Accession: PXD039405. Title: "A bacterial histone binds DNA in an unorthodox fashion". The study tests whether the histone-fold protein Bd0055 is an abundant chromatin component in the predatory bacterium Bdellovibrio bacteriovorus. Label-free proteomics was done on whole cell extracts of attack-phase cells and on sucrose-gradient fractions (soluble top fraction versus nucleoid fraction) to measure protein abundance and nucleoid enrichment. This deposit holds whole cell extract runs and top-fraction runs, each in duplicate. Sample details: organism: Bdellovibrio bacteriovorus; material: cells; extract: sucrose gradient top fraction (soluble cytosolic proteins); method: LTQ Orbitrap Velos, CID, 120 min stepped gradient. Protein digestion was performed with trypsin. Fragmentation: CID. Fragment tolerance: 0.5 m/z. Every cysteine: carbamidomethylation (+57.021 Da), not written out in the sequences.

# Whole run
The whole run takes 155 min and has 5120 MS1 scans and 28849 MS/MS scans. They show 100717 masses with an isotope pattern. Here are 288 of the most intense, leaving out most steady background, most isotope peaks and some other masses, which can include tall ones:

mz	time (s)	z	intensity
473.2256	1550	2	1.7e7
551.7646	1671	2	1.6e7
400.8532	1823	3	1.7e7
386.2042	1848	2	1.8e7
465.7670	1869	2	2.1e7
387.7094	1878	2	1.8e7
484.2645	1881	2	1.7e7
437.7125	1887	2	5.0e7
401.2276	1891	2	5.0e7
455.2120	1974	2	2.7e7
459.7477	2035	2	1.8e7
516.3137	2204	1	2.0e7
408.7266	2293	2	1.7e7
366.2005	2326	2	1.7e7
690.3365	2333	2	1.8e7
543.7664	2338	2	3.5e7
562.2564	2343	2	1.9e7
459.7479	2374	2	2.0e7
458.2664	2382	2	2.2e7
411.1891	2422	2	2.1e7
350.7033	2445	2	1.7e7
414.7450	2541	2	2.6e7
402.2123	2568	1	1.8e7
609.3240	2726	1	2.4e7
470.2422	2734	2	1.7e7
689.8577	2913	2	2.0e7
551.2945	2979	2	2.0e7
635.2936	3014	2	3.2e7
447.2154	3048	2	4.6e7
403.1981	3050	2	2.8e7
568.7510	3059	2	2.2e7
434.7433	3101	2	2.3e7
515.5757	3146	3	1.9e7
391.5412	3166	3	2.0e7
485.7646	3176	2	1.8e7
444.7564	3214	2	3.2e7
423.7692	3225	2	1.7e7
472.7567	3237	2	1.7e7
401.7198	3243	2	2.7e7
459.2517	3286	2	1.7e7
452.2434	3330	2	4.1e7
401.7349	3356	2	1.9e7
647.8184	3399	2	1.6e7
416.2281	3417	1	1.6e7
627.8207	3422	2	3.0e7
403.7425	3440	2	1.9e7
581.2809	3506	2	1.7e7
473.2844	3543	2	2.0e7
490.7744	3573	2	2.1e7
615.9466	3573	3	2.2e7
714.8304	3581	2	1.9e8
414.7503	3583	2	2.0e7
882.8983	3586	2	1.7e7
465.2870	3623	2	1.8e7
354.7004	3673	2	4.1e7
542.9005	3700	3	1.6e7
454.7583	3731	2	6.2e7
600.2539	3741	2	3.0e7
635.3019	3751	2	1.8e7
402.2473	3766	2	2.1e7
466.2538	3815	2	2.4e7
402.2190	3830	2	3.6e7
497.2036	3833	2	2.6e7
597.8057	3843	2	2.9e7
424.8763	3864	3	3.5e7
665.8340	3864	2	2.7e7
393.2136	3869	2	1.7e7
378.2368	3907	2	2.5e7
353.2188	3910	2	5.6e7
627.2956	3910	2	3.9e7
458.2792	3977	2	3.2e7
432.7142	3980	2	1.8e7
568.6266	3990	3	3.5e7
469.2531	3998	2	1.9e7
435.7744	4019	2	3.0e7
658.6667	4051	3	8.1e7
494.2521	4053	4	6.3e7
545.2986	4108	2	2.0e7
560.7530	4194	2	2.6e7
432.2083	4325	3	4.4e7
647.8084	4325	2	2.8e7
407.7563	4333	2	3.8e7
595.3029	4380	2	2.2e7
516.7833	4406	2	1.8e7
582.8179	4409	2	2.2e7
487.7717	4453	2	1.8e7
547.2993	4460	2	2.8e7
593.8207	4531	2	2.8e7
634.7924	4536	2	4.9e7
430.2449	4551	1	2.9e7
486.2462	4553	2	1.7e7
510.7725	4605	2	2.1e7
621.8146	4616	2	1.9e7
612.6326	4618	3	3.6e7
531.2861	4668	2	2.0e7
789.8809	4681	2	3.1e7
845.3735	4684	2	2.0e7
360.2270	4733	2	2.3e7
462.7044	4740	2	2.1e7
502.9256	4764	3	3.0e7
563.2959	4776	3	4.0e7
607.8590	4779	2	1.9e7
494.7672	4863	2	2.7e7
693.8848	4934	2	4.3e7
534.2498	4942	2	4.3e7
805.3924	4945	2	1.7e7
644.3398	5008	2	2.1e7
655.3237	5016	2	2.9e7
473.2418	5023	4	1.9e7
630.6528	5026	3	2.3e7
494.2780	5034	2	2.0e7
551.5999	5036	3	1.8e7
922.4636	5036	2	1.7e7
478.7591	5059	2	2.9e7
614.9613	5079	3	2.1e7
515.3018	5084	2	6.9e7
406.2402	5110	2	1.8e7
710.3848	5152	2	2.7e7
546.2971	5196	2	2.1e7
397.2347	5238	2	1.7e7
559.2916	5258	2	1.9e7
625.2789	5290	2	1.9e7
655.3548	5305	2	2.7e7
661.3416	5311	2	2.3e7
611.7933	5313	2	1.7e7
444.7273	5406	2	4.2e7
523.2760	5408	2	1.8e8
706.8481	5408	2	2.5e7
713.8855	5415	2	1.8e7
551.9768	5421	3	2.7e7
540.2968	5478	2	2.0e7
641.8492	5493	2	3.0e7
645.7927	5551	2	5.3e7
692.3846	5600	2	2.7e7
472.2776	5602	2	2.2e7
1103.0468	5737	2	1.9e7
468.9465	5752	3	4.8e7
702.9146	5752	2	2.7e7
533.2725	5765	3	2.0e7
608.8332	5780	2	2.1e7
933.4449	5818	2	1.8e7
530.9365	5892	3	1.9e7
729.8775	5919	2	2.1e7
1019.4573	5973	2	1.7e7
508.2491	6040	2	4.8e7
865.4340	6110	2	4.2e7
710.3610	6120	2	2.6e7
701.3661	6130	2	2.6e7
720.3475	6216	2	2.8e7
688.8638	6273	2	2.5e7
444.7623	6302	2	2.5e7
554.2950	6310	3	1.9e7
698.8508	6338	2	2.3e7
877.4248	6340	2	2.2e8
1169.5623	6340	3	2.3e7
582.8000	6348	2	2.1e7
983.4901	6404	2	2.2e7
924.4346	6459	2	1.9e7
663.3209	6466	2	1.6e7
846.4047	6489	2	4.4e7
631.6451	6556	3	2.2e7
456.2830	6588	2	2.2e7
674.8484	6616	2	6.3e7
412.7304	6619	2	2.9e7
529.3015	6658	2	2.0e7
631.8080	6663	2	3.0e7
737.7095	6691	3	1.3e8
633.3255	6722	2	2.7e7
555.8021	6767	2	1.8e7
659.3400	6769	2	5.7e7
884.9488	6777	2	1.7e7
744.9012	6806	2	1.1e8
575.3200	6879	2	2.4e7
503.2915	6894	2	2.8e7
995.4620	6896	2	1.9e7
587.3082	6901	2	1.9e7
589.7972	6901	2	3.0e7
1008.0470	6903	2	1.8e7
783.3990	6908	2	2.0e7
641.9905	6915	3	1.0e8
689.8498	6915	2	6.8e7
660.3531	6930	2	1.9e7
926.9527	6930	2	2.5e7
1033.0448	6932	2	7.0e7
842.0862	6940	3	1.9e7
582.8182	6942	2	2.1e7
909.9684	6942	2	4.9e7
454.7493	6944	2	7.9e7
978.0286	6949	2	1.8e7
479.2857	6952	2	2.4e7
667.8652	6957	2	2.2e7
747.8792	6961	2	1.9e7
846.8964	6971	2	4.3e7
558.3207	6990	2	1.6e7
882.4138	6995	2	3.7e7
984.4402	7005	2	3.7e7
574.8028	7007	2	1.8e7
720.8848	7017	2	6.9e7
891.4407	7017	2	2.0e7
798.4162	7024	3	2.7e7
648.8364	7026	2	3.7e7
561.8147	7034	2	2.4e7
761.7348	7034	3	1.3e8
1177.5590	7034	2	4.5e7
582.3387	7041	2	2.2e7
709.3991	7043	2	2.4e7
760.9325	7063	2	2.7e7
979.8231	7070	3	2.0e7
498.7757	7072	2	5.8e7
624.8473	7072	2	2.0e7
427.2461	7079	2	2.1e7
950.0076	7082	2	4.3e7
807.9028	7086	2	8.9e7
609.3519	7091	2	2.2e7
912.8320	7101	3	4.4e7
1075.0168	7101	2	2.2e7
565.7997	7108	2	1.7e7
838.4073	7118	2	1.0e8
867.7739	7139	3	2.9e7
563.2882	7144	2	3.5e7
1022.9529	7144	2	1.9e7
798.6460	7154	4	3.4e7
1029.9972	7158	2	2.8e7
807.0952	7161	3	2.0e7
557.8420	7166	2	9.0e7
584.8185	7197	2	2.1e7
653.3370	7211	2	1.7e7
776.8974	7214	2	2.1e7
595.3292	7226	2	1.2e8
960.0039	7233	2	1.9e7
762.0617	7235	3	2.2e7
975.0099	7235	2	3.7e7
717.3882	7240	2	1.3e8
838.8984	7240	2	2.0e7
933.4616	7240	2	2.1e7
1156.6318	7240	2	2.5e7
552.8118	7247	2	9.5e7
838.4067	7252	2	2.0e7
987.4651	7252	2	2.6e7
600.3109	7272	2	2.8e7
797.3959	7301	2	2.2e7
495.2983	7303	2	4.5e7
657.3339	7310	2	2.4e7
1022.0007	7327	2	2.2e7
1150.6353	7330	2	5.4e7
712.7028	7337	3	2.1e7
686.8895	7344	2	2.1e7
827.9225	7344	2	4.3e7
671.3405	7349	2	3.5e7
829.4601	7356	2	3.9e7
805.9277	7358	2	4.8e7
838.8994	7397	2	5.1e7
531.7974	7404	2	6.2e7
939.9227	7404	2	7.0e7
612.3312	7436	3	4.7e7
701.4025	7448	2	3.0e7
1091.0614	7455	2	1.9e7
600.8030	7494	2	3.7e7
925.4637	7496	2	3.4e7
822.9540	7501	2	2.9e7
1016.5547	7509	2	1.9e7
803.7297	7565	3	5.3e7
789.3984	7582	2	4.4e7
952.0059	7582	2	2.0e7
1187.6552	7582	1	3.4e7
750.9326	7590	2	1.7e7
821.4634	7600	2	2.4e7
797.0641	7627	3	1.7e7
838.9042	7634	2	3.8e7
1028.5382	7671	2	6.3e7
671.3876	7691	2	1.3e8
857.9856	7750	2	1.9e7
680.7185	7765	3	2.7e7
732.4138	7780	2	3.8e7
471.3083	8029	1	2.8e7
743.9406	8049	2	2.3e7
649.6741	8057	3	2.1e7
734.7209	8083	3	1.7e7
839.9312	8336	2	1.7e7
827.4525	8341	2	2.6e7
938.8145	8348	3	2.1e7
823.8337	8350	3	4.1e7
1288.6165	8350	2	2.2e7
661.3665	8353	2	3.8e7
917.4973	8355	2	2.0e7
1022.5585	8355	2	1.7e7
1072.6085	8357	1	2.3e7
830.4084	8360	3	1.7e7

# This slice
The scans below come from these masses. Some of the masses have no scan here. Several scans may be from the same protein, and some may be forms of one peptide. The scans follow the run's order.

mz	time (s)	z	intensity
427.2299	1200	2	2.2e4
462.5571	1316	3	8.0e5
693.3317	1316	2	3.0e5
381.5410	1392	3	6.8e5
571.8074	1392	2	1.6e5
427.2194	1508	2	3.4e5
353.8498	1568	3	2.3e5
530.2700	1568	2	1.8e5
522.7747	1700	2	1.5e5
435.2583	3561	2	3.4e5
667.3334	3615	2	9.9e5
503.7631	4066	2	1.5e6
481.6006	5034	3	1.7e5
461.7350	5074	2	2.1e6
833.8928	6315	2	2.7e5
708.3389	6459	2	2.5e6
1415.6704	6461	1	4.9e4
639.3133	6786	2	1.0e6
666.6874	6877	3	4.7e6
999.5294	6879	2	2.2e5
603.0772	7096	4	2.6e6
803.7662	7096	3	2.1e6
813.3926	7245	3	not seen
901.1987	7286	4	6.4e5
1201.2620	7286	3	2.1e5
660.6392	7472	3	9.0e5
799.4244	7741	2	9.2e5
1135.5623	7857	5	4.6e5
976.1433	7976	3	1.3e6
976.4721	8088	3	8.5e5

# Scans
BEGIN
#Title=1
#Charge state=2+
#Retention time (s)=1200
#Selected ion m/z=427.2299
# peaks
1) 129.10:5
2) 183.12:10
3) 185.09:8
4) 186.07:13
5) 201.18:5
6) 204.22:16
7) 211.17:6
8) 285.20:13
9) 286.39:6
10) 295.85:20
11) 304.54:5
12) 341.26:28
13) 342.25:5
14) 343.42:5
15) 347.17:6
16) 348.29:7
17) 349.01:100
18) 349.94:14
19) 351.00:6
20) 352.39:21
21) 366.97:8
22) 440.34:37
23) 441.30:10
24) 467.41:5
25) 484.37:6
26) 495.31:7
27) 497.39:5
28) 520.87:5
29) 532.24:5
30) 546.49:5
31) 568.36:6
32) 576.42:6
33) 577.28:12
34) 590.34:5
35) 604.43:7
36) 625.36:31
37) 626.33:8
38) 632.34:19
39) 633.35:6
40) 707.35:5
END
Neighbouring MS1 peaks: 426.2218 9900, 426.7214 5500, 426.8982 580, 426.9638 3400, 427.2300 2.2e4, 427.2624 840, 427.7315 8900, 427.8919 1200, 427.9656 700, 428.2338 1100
Ranking:
1. EVGQVHGK | secure
Peak annotations:
- 129.10: y1-H2O
- 201.18: a2
- 204.22: y2
- 211.17: b2-H2O
- 341.26: y3
- 440.34: y4
- 441.30: y4 isotope
- 495.31: b5-H2O
- 568.36: y5
- 625.36: y6
- 626.33: y6 isotope
- 632.34: b6-H2O

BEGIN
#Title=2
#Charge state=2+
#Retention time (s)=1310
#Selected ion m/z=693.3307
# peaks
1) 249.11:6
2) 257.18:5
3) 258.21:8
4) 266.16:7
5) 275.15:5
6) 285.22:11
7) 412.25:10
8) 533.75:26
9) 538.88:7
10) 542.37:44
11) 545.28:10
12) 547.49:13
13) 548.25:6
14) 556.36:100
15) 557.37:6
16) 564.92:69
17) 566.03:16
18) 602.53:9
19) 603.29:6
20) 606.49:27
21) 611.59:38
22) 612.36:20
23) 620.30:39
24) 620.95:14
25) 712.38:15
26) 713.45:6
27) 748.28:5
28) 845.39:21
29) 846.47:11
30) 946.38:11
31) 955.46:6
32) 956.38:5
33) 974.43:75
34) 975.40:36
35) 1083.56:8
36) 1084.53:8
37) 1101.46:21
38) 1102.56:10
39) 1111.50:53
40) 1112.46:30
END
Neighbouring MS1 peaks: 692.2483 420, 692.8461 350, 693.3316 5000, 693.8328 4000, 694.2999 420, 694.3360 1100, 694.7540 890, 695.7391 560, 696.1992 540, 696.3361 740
Ranking:
1. GARPYEGNEHQK | secure
Peak annotations:
- 258.21: y2-NH3
- 275.15: y2
- 285.22: b3
- 412.25: y3
- 542.37: y9-H2O^2+
- 545.28: b5
- 556.36: b10^2+
- 620.30: b11^2+ or y10-H2O^2+
- 712.38: y6
- 845.39: b8
- 846.47: b8 isotope
- 974.43: b9
- 975.40: b9 isotope
- 1084.53: y9-NH3
- 1101.46: y9
- 1102.56: y9 isotope
- 1111.50: b10
- 1112.46: b10 isotope

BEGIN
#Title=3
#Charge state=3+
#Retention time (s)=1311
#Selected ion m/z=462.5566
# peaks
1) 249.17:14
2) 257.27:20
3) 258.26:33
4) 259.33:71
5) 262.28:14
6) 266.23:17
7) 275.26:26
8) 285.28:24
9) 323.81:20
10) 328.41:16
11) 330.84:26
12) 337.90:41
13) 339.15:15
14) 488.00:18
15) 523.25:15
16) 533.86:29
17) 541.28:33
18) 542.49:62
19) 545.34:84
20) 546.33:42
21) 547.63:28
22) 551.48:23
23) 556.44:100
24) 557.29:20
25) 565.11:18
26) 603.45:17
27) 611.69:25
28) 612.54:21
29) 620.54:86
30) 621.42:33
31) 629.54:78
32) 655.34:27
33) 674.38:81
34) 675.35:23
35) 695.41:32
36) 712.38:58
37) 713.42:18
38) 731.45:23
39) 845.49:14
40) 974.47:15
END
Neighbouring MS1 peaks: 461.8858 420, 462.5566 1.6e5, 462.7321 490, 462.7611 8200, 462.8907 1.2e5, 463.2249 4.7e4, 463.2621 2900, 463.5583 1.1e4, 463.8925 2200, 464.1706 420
The same neutral mass as scan 2, in a different charge state and at about the same time. Shared peaks include that scan's b3, b5, b8, b9, b10^2+, y2 and y6.
Ranking:
1. GARPYEGNEHQK | secure
Peak annotations:
- 257.27: a3
- 275.26: y2
- 285.28: b3
- 328.41: y5^2+
- 337.90: b6^2+
- 488.00: b9^2+
- 523.25: y4-H2O
- 541.28: y4
- 545.34: b5
- 551.48: y9^2+
- 556.44: b10^2+
- 620.54: b11^2+
- 629.54: y10^2+
- 655.34: y5
- 674.38: b6
- 675.35: b6 isotope
- 712.38: y6
- 731.45: b7
- 845.49: b8
- 974.47: b9

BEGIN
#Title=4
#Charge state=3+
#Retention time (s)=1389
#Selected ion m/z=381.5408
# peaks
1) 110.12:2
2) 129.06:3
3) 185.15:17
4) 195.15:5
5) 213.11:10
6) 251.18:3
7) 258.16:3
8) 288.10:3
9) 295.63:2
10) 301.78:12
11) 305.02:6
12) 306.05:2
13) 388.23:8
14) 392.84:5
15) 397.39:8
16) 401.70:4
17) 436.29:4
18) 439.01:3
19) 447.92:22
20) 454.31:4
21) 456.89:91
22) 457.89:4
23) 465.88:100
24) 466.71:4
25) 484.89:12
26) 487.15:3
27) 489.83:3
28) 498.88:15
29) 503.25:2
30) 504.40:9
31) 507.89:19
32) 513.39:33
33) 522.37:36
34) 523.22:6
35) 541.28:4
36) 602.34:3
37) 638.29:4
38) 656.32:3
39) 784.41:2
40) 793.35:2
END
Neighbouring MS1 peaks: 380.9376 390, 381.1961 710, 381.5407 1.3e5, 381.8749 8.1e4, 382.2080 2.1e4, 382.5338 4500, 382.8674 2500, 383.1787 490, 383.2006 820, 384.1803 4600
Ranking:
1. VLHHDSLGHK | secure
Peak annotations:
- 110.12: immonium H
- 129.06: y1-H2O
- 185.15: a2
- 195.15: b2-H2O
- 213.11: b2
- 301.78: b5^2+
- 388.23: y7-H2O^2+
- 397.39: y7^2+
- 401.70: b7^2+
- 436.29: y4-H2O
- 454.31: y4
- 456.89: y8-H2O^2+
- 465.88: y8^2+
- 487.15: b4
- 498.88: b9^2+
- 513.39: y9-H2O^2+
- 522.37: y9^2+
- 541.28: y5
- 602.34: b5
- 638.29: y6-H2O
- 656.32: y6
- 784.41: b7-H2O
- 793.35: y7

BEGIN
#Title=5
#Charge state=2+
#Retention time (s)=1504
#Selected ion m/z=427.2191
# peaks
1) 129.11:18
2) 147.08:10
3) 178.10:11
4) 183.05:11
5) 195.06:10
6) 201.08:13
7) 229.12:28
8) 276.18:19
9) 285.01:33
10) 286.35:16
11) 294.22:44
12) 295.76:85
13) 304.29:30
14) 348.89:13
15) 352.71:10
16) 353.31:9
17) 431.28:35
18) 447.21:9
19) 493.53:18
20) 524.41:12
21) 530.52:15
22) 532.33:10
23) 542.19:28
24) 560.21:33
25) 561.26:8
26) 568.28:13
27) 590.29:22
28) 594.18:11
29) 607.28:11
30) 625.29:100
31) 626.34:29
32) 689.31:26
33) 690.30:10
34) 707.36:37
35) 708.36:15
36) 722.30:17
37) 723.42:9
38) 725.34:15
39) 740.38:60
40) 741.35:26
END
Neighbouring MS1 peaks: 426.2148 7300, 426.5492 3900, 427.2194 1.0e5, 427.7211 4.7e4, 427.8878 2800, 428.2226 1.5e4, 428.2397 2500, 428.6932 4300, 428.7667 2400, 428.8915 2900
Ranking:
1. IDGHHFK | secure
Peak annotations:
- 129.11: y1-H2O
- 147.08: y1
- 201.08: a2
- 229.12: b2
- 276.18: y2-H2O
- 285.01: y4^2+
- 294.22: y2
- 431.28: y3
- 532.33: a5
- 542.19: b5-H2O
- 560.21: b5
- 561.26: b5 isotope
- 568.28: y4
- 625.29: y5
- 626.34: y5 isotope
- 689.31: b6-H2O
- 690.30: b6-H2O isotope
- 707.36: b6
- 708.36: b6 isotope
- 740.38: y6
- 741.35: y6 isotope

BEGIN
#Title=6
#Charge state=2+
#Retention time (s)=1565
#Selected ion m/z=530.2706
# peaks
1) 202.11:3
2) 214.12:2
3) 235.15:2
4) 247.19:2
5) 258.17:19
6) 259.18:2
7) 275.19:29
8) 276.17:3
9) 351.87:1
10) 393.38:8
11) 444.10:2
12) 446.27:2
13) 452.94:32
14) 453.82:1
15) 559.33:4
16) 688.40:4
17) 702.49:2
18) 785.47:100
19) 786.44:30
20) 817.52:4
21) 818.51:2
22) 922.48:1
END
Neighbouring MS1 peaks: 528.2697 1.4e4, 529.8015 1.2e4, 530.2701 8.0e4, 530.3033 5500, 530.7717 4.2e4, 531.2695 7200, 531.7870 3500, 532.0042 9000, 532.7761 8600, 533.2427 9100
Ranking:
1. HHPESSIPR | secure
Peak annotations:
- 247.19: a2
- 258.17: b2-NH3
- 275.19: b2
- 393.38: y7^2+
- 452.94: y8-H2O^2+
- 559.33: y5
- 688.40: y6
- 785.47: y7
- 786.44: y7 isotope

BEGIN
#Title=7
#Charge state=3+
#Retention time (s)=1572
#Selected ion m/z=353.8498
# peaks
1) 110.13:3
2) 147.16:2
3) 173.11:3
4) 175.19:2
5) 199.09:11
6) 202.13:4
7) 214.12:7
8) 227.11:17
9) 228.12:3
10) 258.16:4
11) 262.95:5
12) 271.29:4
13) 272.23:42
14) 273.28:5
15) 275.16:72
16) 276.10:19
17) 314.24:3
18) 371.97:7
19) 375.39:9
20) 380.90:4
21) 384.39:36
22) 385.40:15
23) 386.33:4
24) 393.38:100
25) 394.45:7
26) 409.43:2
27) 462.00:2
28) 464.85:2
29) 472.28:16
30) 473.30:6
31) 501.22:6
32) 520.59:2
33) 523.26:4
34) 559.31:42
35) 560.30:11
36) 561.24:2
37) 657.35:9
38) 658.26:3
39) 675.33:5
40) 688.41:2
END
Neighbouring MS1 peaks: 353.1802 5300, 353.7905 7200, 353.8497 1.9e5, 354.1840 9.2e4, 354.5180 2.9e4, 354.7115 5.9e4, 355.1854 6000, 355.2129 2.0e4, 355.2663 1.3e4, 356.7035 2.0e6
Same neutral mass as scan 6, in a different charge state and at about the same time. Shared peaks include that scan's b2, y5, y6 and y7^2+.
Ranking:
1. HHPESSIPR | secure
Peak annotations:
- 175.19: y1
- 272.23: y2
- 275.16: b2
- 384.39: y7-H2O^2+
- 393.38: y7^2+
- 462.00: y8^2+
- 472.28: y4
- 473.30: y4 isotope
- 501.22: b4
- 559.31: y5
- 560.30: y5 isotope
- 657.35: b6-H2O
- 658.26: b6-H2O isotope
- 675.33: b6
- 688.41: y6

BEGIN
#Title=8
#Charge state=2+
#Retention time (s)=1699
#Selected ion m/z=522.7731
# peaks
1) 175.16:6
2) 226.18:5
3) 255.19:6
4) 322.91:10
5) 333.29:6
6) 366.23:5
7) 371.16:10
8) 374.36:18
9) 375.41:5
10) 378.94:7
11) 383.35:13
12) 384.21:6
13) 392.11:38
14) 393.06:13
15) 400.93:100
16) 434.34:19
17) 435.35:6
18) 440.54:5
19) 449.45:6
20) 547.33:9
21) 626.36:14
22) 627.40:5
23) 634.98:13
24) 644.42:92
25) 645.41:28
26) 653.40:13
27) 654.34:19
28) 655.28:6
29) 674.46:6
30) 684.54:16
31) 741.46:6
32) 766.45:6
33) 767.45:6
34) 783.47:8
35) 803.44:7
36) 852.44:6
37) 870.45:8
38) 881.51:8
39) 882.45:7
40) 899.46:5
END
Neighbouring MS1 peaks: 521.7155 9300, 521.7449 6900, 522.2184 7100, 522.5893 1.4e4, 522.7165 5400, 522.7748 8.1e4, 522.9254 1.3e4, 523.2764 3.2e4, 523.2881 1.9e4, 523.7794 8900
Ranking:
1. EDRPLTASR | secure
Peak annotations:
- 175.16: y1
- 322.91: y6^2+
- 333.29: y3
- 383.35: b3-H2O or b7-H2O^2+
- 392.11: b7^2+ or y7-H2O^2+
- 400.93: y7^2+
- 434.34: y4
- 435.35: y4 isotope
- 547.33: y5
- 626.36: y6-H2O
- 644.42: y6
- 645.41: y6 isotope
- 766.45: b7-NH3
- 852.44: b8-H2O
- 870.45: b8

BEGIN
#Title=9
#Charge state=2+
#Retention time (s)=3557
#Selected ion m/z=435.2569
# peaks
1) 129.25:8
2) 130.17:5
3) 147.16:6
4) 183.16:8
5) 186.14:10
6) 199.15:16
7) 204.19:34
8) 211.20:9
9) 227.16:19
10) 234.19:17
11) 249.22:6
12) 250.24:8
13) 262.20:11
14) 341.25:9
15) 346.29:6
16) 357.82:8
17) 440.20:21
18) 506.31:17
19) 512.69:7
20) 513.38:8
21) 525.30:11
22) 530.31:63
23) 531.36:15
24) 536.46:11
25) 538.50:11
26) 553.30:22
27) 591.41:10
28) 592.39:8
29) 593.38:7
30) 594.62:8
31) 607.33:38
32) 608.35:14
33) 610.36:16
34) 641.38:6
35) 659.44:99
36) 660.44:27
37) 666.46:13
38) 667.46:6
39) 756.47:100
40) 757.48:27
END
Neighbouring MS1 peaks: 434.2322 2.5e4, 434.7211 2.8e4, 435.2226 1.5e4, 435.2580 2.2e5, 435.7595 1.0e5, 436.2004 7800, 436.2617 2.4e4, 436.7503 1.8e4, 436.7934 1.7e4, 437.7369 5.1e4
Ranking:
1. LPENVIGK | secure
Peak annotations:
- 129.25: y1-H2O
- 147.16: y1
- 183.16: a2
- 186.14: y2-H2O
- 204.19: y2
- 211.20: b2
- 513.38: y5-NH3
- 530.31: y5
- 531.36: y5 isotope
- 553.30: b5
- 641.38: y6-H2O
- 659.44: y6
- 660.44: y6 isotope
- 666.46: b6
- 667.46: b6 isotope
- 756.47: y7
- 757.48: y7 isotope

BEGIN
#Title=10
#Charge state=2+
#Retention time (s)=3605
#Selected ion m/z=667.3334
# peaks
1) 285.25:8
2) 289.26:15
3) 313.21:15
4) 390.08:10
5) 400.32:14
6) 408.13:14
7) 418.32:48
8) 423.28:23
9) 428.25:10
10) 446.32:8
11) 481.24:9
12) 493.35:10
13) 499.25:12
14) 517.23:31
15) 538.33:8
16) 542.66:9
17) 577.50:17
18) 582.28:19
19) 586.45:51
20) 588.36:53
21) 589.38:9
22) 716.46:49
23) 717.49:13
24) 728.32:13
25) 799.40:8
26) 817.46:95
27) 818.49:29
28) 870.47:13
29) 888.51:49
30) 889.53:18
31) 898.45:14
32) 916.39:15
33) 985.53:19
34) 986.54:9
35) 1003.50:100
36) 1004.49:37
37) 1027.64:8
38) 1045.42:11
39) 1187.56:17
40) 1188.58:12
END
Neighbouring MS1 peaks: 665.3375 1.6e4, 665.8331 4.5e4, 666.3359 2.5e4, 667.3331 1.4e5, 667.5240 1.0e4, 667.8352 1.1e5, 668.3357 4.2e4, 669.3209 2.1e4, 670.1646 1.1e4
Ranking:
1. GSSVDATQAVEAAK | secure
Peak annotations:
- 289.26: y3
- 313.21: b4-H2O
- 400.32: y4-H2O or y8-H2O^2+
- 418.32: y4
- 428.25: b5-H2O
- 446.32: b5
- 493.35: y10-H2O^2+
- 499.25: b6-H2O
- 517.23: b6 or y5
- 586.45: y12-H2O^2+
- 588.36: y6
- 589.38: y6 isotope
- 716.46: y7
- 717.49: y7 isotope
- 728.32: b8-H2O
- 799.40: b9-H2O or y8-H2O
- 817.46: y8
- 818.49: y8 isotope
- 870.47: y9-H2O
- 888.51: y9
- 889.53: y9 isotope
- 898.45: b10-H2O
- 916.39: b10
- 985.53: y10-H2O
- 1003.50: y10
- 1004.49: y10 isotope
- 1027.64: b11-H2O
- 1045.42: b11
- 1187.56: b13
- 1188.58: b13 isotope

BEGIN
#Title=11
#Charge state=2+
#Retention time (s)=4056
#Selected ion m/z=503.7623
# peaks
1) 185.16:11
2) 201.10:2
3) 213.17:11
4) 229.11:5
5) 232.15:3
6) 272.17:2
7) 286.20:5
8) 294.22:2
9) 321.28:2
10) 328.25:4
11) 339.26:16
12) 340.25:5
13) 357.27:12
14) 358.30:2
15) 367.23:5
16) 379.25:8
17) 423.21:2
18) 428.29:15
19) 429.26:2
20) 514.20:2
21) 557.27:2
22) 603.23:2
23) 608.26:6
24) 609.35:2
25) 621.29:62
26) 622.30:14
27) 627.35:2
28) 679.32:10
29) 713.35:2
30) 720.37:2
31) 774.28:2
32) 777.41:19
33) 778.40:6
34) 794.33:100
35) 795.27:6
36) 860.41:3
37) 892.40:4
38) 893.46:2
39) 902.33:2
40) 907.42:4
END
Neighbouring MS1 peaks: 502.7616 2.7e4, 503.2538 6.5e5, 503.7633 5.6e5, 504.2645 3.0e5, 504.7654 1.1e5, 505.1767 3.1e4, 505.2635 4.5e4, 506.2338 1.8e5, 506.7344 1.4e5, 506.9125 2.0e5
Ranking:
1. VIDADQAFK | secure
Peak annotations:
- 185.16: a2
- 213.17: b2
- 294.22: y2
- 328.25: b3
- 514.20: b5
- 608.26: y5
- 609.35: y5 isotope
- 679.32: y6
- 713.35: b7
- 777.41: y7-NH3
- 778.40: y7-NH3 isotope
- 794.33: y7
- 795.27: y7 isotope
- 860.41: b8
- 907.42: y8

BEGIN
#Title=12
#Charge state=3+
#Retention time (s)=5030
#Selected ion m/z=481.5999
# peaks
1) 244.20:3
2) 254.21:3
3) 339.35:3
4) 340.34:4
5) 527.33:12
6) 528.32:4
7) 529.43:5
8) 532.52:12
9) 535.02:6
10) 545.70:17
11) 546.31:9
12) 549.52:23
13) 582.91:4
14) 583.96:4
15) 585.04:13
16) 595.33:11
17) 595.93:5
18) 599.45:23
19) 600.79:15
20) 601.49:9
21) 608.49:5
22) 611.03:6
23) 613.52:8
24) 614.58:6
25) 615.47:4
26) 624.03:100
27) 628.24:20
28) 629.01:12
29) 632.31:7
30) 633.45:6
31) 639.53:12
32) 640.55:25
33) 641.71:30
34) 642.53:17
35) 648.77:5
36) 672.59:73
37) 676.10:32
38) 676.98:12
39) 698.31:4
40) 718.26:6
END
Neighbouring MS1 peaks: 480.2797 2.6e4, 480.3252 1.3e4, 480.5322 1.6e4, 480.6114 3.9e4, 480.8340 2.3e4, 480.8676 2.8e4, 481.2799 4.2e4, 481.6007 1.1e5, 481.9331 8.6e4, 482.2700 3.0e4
Ranking:
1. VPGVTEDISRLEK | secure
Peak annotations:
- 254.21: b3
- 527.33: y4-H2O
- 545.70: y9^2+
- 595.33: y10^2+
- 624.03: y11^2+
- 632.31: y5
- 648.77: b12^2+
- 672.59: y12^2+
- 698.31: b7

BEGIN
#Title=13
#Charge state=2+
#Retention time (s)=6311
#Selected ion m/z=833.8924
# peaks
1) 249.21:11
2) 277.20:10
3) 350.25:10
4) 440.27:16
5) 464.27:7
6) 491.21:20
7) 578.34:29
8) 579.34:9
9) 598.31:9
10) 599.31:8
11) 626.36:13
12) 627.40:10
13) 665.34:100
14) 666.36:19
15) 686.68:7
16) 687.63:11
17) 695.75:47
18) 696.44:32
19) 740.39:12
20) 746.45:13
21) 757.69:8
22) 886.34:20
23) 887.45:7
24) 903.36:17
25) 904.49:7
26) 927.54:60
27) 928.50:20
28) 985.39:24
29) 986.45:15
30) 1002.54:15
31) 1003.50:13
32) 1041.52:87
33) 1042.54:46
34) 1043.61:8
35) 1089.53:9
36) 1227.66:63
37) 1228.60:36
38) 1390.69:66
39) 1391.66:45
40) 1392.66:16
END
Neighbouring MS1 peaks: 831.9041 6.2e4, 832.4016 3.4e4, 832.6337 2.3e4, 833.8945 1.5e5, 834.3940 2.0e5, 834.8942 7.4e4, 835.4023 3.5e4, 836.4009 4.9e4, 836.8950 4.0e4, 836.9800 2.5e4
Ranking:
1. YIYWNYVSSSQEK | secure
Peak annotations:
- 249.21: a2
- 277.20: b2
- 440.27: b3
- 464.27: y8^2+
- 491.21: y4
- 578.34: y5
- 579.34: y5 isotope
- 598.31: a4
- 626.36: b4
- 665.34: y6
- 666.36: y6 isotope
- 686.68: y11-H2O^2+
- 695.75: y11^2+
- 740.39: b5
- 746.45: y7-H2O
- 886.34: b6-NH3
- 887.45: b6-NH3 isotope
- 903.36: b6
- 904.49: b6 isotope
- 927.54: y8
- 928.50: y8 isotope
- 985.39: b7-NH3
- 986.45: b7-NH3 isotope
- 1002.54: b7
- 1041.52: y9
- 1042.54: y9 isotope
- 1089.53: b8
- 1227.66: y10
- 1228.60: y10 isotope
- 1390.69: y11

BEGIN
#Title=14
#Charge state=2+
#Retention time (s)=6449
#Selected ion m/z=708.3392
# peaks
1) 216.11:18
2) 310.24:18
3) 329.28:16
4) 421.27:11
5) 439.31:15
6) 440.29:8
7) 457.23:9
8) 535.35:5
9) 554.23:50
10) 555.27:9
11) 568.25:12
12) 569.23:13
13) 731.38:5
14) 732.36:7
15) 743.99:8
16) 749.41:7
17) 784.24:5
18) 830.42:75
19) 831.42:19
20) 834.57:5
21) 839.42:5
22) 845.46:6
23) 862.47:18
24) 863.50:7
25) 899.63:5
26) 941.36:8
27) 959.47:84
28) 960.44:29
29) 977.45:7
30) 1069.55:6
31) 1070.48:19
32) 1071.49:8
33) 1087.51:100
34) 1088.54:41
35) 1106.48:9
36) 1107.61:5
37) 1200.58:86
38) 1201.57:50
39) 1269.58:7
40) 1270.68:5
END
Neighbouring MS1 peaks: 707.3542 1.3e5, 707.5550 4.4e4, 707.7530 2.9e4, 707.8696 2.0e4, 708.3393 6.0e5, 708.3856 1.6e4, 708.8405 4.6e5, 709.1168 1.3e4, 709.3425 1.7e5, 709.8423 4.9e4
Ranking:
1. SQIQEYLDEYK | secure
Peak annotations:
- 216.11: b2
- 310.24: y2
- 329.28: b3
- 421.27: y3-H2O
- 439.31: y3 or b4-H2O
- 457.23: b4
- 535.35: y8-H2O^2+
- 554.23: y4
- 555.27: y4 isotope
- 568.25: b5-H2O
- 569.23: b5-NH3
- 731.38: b6-H2O
- 732.36: b6-NH3
- 749.41: b6
- 830.42: y6
- 831.42: y6 isotope
- 834.57: a7
- 845.46: b7-NH3
- 862.47: b7
- 863.50: b7 isotope
- 941.36: y7-H2O
- 959.47: y7
- 977.45: b8
- 1069.55: y8-H2O
- 1070.48: y8-NH3
- 1071.49: y8-NH3 isotope
- 1087.51: y8
- 1088.54: y8 isotope
- 1106.48: b9
- 1107.61: b9 isotope
- 1200.58: y9
- 1201.57: y9 isotope
- 1269.58: b10
- 1270.68: b10 isotope

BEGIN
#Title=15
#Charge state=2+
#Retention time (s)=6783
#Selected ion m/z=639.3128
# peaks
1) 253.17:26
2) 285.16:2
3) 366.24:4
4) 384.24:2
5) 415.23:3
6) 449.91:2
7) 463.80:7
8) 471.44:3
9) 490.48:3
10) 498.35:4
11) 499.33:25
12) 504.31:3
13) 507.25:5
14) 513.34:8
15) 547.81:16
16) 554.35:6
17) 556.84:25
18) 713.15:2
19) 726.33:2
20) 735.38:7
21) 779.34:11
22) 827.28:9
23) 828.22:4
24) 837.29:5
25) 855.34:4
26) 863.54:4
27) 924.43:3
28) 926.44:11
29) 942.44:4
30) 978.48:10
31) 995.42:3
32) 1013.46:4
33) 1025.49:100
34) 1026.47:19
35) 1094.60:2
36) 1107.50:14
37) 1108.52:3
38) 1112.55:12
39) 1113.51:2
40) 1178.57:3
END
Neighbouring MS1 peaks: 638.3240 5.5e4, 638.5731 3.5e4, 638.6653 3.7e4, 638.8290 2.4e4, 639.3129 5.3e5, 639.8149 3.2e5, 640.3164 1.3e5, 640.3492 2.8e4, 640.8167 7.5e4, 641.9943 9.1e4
Ranking:
1. VAEDQVHFVSF | secure
Peak annotations:
- 253.17: y2
- 415.23: b4
- 499.33: y4
- 547.81: b10-H2O^2+
- 554.35: y9^2+
- 556.84: b10^2+
- 735.38: y6
- 779.34: b7
- 863.54: y7
- 926.44: b8
- 978.48: y8
- 1025.49: b9
- 1026.47: b9 isotope
- 1094.60: b10-H2O
- 1107.50: y9
- 1108.52: y9 isotope
- 1112.55: b10
- 1113.51: b10 isotope
- 1178.57: y10

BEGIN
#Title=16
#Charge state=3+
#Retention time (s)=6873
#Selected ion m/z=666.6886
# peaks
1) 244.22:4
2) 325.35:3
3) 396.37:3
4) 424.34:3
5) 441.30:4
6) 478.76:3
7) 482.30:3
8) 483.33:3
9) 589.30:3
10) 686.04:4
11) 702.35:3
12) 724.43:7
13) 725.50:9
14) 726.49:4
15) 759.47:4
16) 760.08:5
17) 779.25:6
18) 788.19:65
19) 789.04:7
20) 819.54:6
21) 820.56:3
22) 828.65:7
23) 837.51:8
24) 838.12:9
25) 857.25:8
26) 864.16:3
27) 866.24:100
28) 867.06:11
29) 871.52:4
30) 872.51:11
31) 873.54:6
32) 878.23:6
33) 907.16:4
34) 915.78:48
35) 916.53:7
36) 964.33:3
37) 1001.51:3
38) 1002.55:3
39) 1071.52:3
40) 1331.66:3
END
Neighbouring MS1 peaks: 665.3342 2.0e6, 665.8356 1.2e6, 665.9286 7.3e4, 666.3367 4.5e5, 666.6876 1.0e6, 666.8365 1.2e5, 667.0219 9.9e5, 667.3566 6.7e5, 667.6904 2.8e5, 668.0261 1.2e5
Ranking:
1. APVGVGFTVVDHFTNNVPK | secure
Peak annotations:
- 244.22: y2
- 396.37: a5
- 424.34: b5
- 686.04: y12^2+
- 759.47: y13^2+
- 788.19: y14^2+
- 819.54: y7
- 820.56: y7 isotope
- 837.51: y15^2+
- 857.25: y16-H2O^2+
- 866.24: y16^2+
- 878.23: b17^2+
- 915.78: y17^2+
- 964.33: y18^2+
- 1071.52: y9

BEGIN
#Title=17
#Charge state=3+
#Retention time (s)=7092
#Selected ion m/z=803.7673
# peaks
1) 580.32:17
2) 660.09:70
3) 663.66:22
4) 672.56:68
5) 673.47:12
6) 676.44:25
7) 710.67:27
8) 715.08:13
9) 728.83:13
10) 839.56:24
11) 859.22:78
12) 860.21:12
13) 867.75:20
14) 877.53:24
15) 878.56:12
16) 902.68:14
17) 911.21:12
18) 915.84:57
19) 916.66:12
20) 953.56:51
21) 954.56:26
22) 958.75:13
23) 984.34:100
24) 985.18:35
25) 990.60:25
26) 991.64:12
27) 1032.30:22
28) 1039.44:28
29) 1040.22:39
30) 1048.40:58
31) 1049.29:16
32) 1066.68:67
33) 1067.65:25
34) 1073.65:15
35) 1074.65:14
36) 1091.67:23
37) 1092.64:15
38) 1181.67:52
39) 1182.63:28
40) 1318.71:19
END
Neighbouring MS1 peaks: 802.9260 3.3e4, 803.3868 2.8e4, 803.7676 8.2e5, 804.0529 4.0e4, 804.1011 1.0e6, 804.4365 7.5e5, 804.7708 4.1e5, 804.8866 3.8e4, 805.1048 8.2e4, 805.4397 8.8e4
Ranking:
1. GSGIQHIALLTHDINYSLESLK | secure
Peak annotations:
- 580.32: b6
- 660.09: y11^2+
- 672.56: b13^2+
- 676.44: y6
- 710.67: y12^2+
- 728.83: b14^2+
- 839.56: y7
- 859.22: y15^2+
- 867.75: b16^2+
- 877.53: b9
- 878.56: b9 isotope
- 911.21: b17^2+
- 915.84: y16^2+
- 953.56: y8
- 954.56: y8 isotope
- 958.75: b18-H2O^2+
- 984.34: y17^2+
- 990.60: b10
- 991.64: b10 isotope
- 1032.30: b19^2+
- 1048.40: y18^2+
- 1066.68: y9
- 1067.65: y9 isotope
- 1073.65: b11-H2O
- 1091.67: b11
- 1092.64: b11 isotope
- 1181.67: y10
- 1182.63: y10 isotope
- 1318.71: y11

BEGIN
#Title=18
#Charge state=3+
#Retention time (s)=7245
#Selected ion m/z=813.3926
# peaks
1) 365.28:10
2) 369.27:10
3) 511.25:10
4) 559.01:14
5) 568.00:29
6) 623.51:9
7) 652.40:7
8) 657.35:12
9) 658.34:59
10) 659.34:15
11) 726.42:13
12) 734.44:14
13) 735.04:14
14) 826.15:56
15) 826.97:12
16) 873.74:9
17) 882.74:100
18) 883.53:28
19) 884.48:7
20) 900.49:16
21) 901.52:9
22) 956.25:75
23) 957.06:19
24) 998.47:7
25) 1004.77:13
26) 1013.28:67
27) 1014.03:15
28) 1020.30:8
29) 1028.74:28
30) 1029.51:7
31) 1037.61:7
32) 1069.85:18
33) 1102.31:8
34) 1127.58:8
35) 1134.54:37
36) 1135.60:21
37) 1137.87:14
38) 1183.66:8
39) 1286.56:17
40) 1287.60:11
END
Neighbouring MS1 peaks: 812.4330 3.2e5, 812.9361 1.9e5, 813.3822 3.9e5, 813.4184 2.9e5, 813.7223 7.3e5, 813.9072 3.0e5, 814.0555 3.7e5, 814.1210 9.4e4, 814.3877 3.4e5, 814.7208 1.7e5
Ranking:
1. QGDINFILNCEPHTFATDFAK | secure
Peak annotations:
- 365.28: y3
- 511.25: b5-NH3
- 559.01: y10-H2O^2+
- 568.00: y10^2+
- 623.51: y11-H2O^2+
- 652.40: y6
- 657.35: b6-H2O
- 658.34: b6-NH3
- 659.34: b6-NH3 isotope
- 826.15: y14^2+
- 882.74: y15^2+
- 900.49: y8
- 956.25: y16^2+
- 998.47: b9-NH3
- 1013.28: y17^2+
- 1020.30: y9-NH3
- 1028.74: b18-H2O^2+
- 1069.85: y18^2+
- 1134.54: y10
- 1135.60: y10 isotope
- 1286.56: b11-H2O
- 1287.60: b11-H2O isotope

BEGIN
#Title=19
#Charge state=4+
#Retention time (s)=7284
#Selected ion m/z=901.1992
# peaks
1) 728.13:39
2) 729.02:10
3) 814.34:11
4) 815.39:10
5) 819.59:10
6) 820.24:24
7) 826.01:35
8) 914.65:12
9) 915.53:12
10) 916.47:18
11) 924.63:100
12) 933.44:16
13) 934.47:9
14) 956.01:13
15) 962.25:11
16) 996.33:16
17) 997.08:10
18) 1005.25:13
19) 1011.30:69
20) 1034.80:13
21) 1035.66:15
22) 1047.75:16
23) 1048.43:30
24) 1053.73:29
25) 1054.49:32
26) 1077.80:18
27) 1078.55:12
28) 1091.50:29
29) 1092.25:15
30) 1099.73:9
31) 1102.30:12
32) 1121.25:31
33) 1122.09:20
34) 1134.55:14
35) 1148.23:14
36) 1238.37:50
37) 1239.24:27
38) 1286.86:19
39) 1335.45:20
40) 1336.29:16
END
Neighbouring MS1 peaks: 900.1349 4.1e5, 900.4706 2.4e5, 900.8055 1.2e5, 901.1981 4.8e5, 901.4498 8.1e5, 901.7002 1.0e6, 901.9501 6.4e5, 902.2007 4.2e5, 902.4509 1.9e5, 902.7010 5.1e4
Ranking:
1. NSEIQFLTPPPHSYYEMIPERVPGVTEDISR | probable
Peak annotations:
- 728.13: y13^2+
- 814.34: b7-H2O
- 819.59: y7
- 826.01: y21^3+
- 914.65: y16^2+
- 916.47: b8-NH3
- 933.44: b8
- 934.47: b8 isotope
- 996.33: y17^2+
- 1011.30: y26^3+
- 1053.73: y27^3+
- 1077.80: y18^2+
- 1091.50: y28^3+
- 1121.25: y19^2+
- 1134.55: y29^3+
- 1238.37: y21^2+
- 1286.86: y22^2+
- 1335.45: y23^2+

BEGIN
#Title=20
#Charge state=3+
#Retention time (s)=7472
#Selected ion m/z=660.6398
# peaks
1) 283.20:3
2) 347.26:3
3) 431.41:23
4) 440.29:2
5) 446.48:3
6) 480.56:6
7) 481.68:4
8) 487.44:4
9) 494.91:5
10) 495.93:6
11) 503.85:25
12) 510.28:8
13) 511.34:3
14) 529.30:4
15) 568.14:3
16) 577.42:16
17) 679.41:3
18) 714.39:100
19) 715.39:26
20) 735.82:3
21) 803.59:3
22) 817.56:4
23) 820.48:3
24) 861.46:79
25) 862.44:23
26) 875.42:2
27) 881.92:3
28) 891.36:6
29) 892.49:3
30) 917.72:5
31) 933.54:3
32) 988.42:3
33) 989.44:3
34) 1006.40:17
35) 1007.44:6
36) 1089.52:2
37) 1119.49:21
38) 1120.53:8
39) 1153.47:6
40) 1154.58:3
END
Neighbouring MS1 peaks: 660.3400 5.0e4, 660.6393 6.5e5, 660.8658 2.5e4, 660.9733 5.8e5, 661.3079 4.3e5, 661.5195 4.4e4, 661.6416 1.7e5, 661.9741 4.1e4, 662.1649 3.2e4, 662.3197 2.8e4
Ranking:
1. WQHFYEDIFGFYEAK | secure
Peak annotations:
- 347.26: y3
- 431.41: y7^2+
- 503.85: b7^2+
- 510.28: y4
- 511.34: y4 isotope
- 714.39: y6
- 715.39: y6 isotope
- 735.82: b11^2+
- 817.56: b12^2+
- 861.46: y7
- 862.44: y7 isotope
- 881.92: b13^2+
- 891.36: b6
- 892.49: b6 isotope
- 988.42: b7-H2O
- 1006.40: b7
- 1007.44: b7 isotope
- 1089.52: y9
- 1119.49: b8
- 1120.53: b8 isotope

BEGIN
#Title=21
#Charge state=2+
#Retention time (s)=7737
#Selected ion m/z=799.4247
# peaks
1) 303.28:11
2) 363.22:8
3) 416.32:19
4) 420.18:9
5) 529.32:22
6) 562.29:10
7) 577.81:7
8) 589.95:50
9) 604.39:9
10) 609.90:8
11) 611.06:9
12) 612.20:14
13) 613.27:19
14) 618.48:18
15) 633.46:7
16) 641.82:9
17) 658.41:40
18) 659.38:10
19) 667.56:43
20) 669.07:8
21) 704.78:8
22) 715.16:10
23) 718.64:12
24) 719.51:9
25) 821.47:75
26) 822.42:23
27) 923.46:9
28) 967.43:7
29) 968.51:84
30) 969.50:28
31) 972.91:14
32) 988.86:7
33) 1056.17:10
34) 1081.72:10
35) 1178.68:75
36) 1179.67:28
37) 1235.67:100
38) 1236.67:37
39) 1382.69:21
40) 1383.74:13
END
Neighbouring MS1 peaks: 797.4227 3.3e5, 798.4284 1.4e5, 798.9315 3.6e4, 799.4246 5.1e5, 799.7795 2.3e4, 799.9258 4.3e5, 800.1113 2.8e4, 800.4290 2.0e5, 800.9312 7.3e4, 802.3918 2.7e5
Ranking:
1. NTFGPIFYELIQR | secure
Peak annotations:
- 303.28: y2
- 363.22: b3
- 416.32: y3
- 420.18: b4
- 529.32: y4
- 589.95: y9^2+
- 613.27: b6-NH3
- 618.48: y10^2+
- 658.41: y5
- 659.38: y5 isotope
- 821.47: y6
- 822.42: y6 isotope
- 923.46: b8-NH3
- 968.51: y7
- 969.50: y7 isotope
- 1081.72: y8
- 1178.68: y9
- 1179.67: y9 isotope
- 1235.67: y10
- 1236.67: y10 isotope
- 1382.69: y11
- 1383.74: y11 isotope

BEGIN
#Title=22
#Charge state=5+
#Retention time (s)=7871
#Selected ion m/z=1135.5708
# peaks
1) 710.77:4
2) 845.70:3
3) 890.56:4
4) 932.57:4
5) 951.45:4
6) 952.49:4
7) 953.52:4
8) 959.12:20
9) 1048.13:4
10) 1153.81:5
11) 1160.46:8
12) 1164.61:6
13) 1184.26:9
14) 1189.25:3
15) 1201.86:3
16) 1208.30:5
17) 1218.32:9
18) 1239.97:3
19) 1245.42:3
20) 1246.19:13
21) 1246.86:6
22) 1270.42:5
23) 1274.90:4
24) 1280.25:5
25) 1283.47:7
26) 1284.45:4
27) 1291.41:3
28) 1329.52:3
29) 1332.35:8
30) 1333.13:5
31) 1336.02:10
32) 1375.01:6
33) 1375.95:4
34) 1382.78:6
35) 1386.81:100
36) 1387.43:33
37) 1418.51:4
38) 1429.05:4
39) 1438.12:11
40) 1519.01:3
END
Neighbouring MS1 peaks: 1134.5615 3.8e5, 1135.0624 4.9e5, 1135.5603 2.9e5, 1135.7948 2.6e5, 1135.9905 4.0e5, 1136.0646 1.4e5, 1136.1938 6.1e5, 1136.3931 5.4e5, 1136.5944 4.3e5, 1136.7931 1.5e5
Ranking: no reliable match

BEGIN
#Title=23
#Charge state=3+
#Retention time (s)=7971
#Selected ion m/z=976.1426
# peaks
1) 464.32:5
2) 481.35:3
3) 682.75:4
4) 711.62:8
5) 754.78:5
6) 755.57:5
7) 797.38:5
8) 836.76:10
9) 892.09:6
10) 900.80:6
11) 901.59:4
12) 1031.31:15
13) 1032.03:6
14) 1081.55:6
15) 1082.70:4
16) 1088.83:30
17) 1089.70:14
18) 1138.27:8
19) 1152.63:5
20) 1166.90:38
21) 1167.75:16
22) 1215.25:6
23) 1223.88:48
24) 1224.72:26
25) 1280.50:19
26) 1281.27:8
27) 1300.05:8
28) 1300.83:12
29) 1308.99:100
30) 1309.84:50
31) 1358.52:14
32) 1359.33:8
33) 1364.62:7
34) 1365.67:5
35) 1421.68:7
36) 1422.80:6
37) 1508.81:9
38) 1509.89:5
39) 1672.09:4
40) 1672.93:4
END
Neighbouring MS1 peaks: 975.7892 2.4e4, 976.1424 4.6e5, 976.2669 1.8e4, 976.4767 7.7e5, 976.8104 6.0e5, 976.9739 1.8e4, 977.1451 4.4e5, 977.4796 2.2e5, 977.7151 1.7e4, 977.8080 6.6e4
Ranking:
1. NPVGLNGVDFIEYSGPDAHFFEQVFK | secure
Peak annotations:
- 464.32: b5-NH3
- 481.35: b5
- 682.75: y11^2+
- 711.62: y12^2+
- 754.78: y13^2+
- 797.38: y6
- 836.76: y14^2+
- 892.09: y15-H2O^2+
- 900.80: y15^2+
- 1031.31: y17^2+
- 1081.55: y8
- 1082.70: y8 isotope
- 1088.83: y18^2+
- 1138.27: y19^2+
- 1152.63: y9
- 1166.90: y20^2+
- 1223.88: y21^2+
- 1280.50: y22^2+
- 1300.05: y23-H2O^2+ or y23-NH3^2+
- 1308.99: y23^2+
- 1358.52: y24^2+
- 1364.62: y11
- 1365.67: y11 isotope
- 1421.68: y12
- 1422.80: y12 isotope
- 1508.81: y13
- 1509.89: y13 isotope

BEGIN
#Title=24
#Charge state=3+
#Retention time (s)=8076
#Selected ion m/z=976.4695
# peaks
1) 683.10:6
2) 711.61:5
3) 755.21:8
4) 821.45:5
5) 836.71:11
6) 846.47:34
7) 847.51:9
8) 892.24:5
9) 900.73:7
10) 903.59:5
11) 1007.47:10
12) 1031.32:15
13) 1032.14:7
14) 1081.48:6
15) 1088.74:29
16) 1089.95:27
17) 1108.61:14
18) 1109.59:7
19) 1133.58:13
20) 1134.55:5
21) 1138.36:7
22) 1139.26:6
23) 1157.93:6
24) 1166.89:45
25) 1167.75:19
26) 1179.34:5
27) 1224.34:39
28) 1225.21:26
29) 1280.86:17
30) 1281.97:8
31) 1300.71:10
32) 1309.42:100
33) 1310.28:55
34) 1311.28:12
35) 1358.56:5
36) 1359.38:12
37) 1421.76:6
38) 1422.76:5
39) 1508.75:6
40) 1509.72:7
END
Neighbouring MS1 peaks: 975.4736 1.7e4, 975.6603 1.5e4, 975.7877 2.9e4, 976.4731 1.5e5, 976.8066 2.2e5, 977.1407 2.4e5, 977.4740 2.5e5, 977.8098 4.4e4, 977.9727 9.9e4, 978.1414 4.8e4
Compared with scan 23, this peptide measures about 0.98 Da heavier. The peaks in common include that scan's y17^2+, y18^2+, y19^2+, y20^2+, y21^2+, y22^2+, y23^2+ and y24^2+.
Ranking:
1. NPVGLN[+0.9840]GVDFIEYSGPDAHFFEQVFK | favoured
2. NPVGLNGVDFIEYSGPDAHFFEQ[+0.9840]VFK | outside chance
Peak annotations, assuming the first:
- 683.10: y11^2+
- 711.61: y12^2+
- 755.21: y13^2+
- 836.71: y14^2+
- 1031.32: y17^2+
- 1081.48: y8
- 1088.74: y18^2+
- 1138.36: y19^2+
- 1166.89: y20^2+
- 1224.34: y21^2+
- 1280.86: y22^2+
- 1309.42: y23^2+
- 1358.56: y24^2+
- 1421.76: y12
- 1422.76: y12 isotope
- 1508.75: y13

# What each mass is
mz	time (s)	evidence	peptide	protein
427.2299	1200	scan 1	EVGQVHGK	4-hydroxyphenylpyruvate dioxygenase (Q6MHJ8)
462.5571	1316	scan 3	GARPYEGNEHQK	4-hydroxyphenylpyruvate dioxygenase (Q6MHJ8)
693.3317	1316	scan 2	GARPYEGNEHQK	4-hydroxyphenylpyruvate dioxygenase (Q6MHJ8)
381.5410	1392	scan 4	VLHHDSLGHK	Putative pirin-related protein (Q6MNL6)
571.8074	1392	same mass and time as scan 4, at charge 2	VLHHDSLGHK	Putative pirin-related protein (Q6MNL6)
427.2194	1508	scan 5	IDGHHFK	yhfA
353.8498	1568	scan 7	HHPESSIPR	Putative pirin-related protein (Q6MNL6)
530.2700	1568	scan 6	HHPESSIPR	Putative pirin-related protein (Q6MNL6)
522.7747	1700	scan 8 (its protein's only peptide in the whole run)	EDRPLTASR	Zinc ribbon domain-containing protein (Q6MIE4) (rests on one peptide)
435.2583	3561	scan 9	LPENVIGK	Putative pirin-related protein (Q6MNL6)
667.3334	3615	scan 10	GSSVDATQAVEAAK	yhfA
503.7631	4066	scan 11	VIDADQAFK	4-hydroxyphenylpyruvate dioxygenase (Q6MHJ8)
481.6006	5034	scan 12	VPGVTEDISRLEK	4-hydroxyphenylpyruvate dioxygenase (Q6MHJ8)
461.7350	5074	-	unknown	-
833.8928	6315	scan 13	YIYWNYVSSSQEK	Putative pirin-related protein (Q6MNL6)
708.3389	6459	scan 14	SQIQEYLDEYK	4-hydroxyphenylpyruvate dioxygenase (Q6MHJ8)
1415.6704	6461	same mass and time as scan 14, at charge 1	SQIQEYLDEYK	4-hydroxyphenylpyruvate dioxygenase (Q6MHJ8)
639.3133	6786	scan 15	VAEDQVHFVSF	yhfA
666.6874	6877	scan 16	APVGVGFTVVDHFTNNVPK	4-hydroxyphenylpyruvate dioxygenase (Q6MHJ8)
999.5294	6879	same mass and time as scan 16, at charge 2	APVGVGFTVVDHFTNNVPK	4-hydroxyphenylpyruvate dioxygenase (Q6MHJ8)
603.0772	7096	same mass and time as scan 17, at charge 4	GSGIQHIALLTHDINYSLESLK	4-hydroxyphenylpyruvate dioxygenase (Q6MHJ8)
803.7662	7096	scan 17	GSGIQHIALLTHDINYSLESLK	4-hydroxyphenylpyruvate dioxygenase (Q6MHJ8)
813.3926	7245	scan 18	QGDINFILNCEPHTFATDFAK	4-hydroxyphenylpyruvate dioxygenase (Q6MHJ8)
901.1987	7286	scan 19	NSEIQFLTPPPHSYYEMIPERVPGVTEDISR	4-hydroxyphenylpyruvate dioxygenase (Q6MHJ8)
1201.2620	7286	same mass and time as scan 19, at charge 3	NSEIQFLTPPPHSYYEMIPERVPGVTEDISR	4-hydroxyphenylpyruvate dioxygenase (Q6MHJ8)
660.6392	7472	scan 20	WQHFYEDIFGFYEAK	4-hydroxyphenylpyruvate dioxygenase (Q6MHJ8)
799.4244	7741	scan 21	NTFGPIFYELIQR	4-hydroxyphenylpyruvate dioxygenase (Q6MHJ8)
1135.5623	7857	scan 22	unknown	-
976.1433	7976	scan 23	NPVGLNGVDFIEYSGPDAHFFEQVFK	4-hydroxyphenylpyruvate dioxygenase (Q6MHJ8)
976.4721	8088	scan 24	NPVGLN[+0.9840]GVDFIEYSGPDAHFFEQVFK (site uncertain)	4-hydroxyphenylpyruvate dioxygenase (Q6MHJ8)

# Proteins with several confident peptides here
- Scans 1, 2, 3, 11, 12, 14, 16, 17, 18, 19, 20, 21, 23 and 24: 12 peptides of 4-hydroxyphenylpyruvate dioxygenase (Bd3543, Q6MHJ8). These scans cover residues 8-33, 39-46, 53-73, 86-94, 100-111, 151-169, 175-189, 224-290 and 311-323 of its 352 residues.
- Scans 4, 6, 7, 9 and 13: 4 peptides of Putative pirin-related protein (Bd1232, Q6MNL6). These scans cover residues 77-86, 109-116, 142-150 and 253-265 of its 298 residues.
- Scans 5, 10 and 15: 3 peptides of Osmotically inducible protein OsmC (yhfA, Q6MNU5). These scans cover residues 8-14, 95-108 and 138-148 of its 148 residues.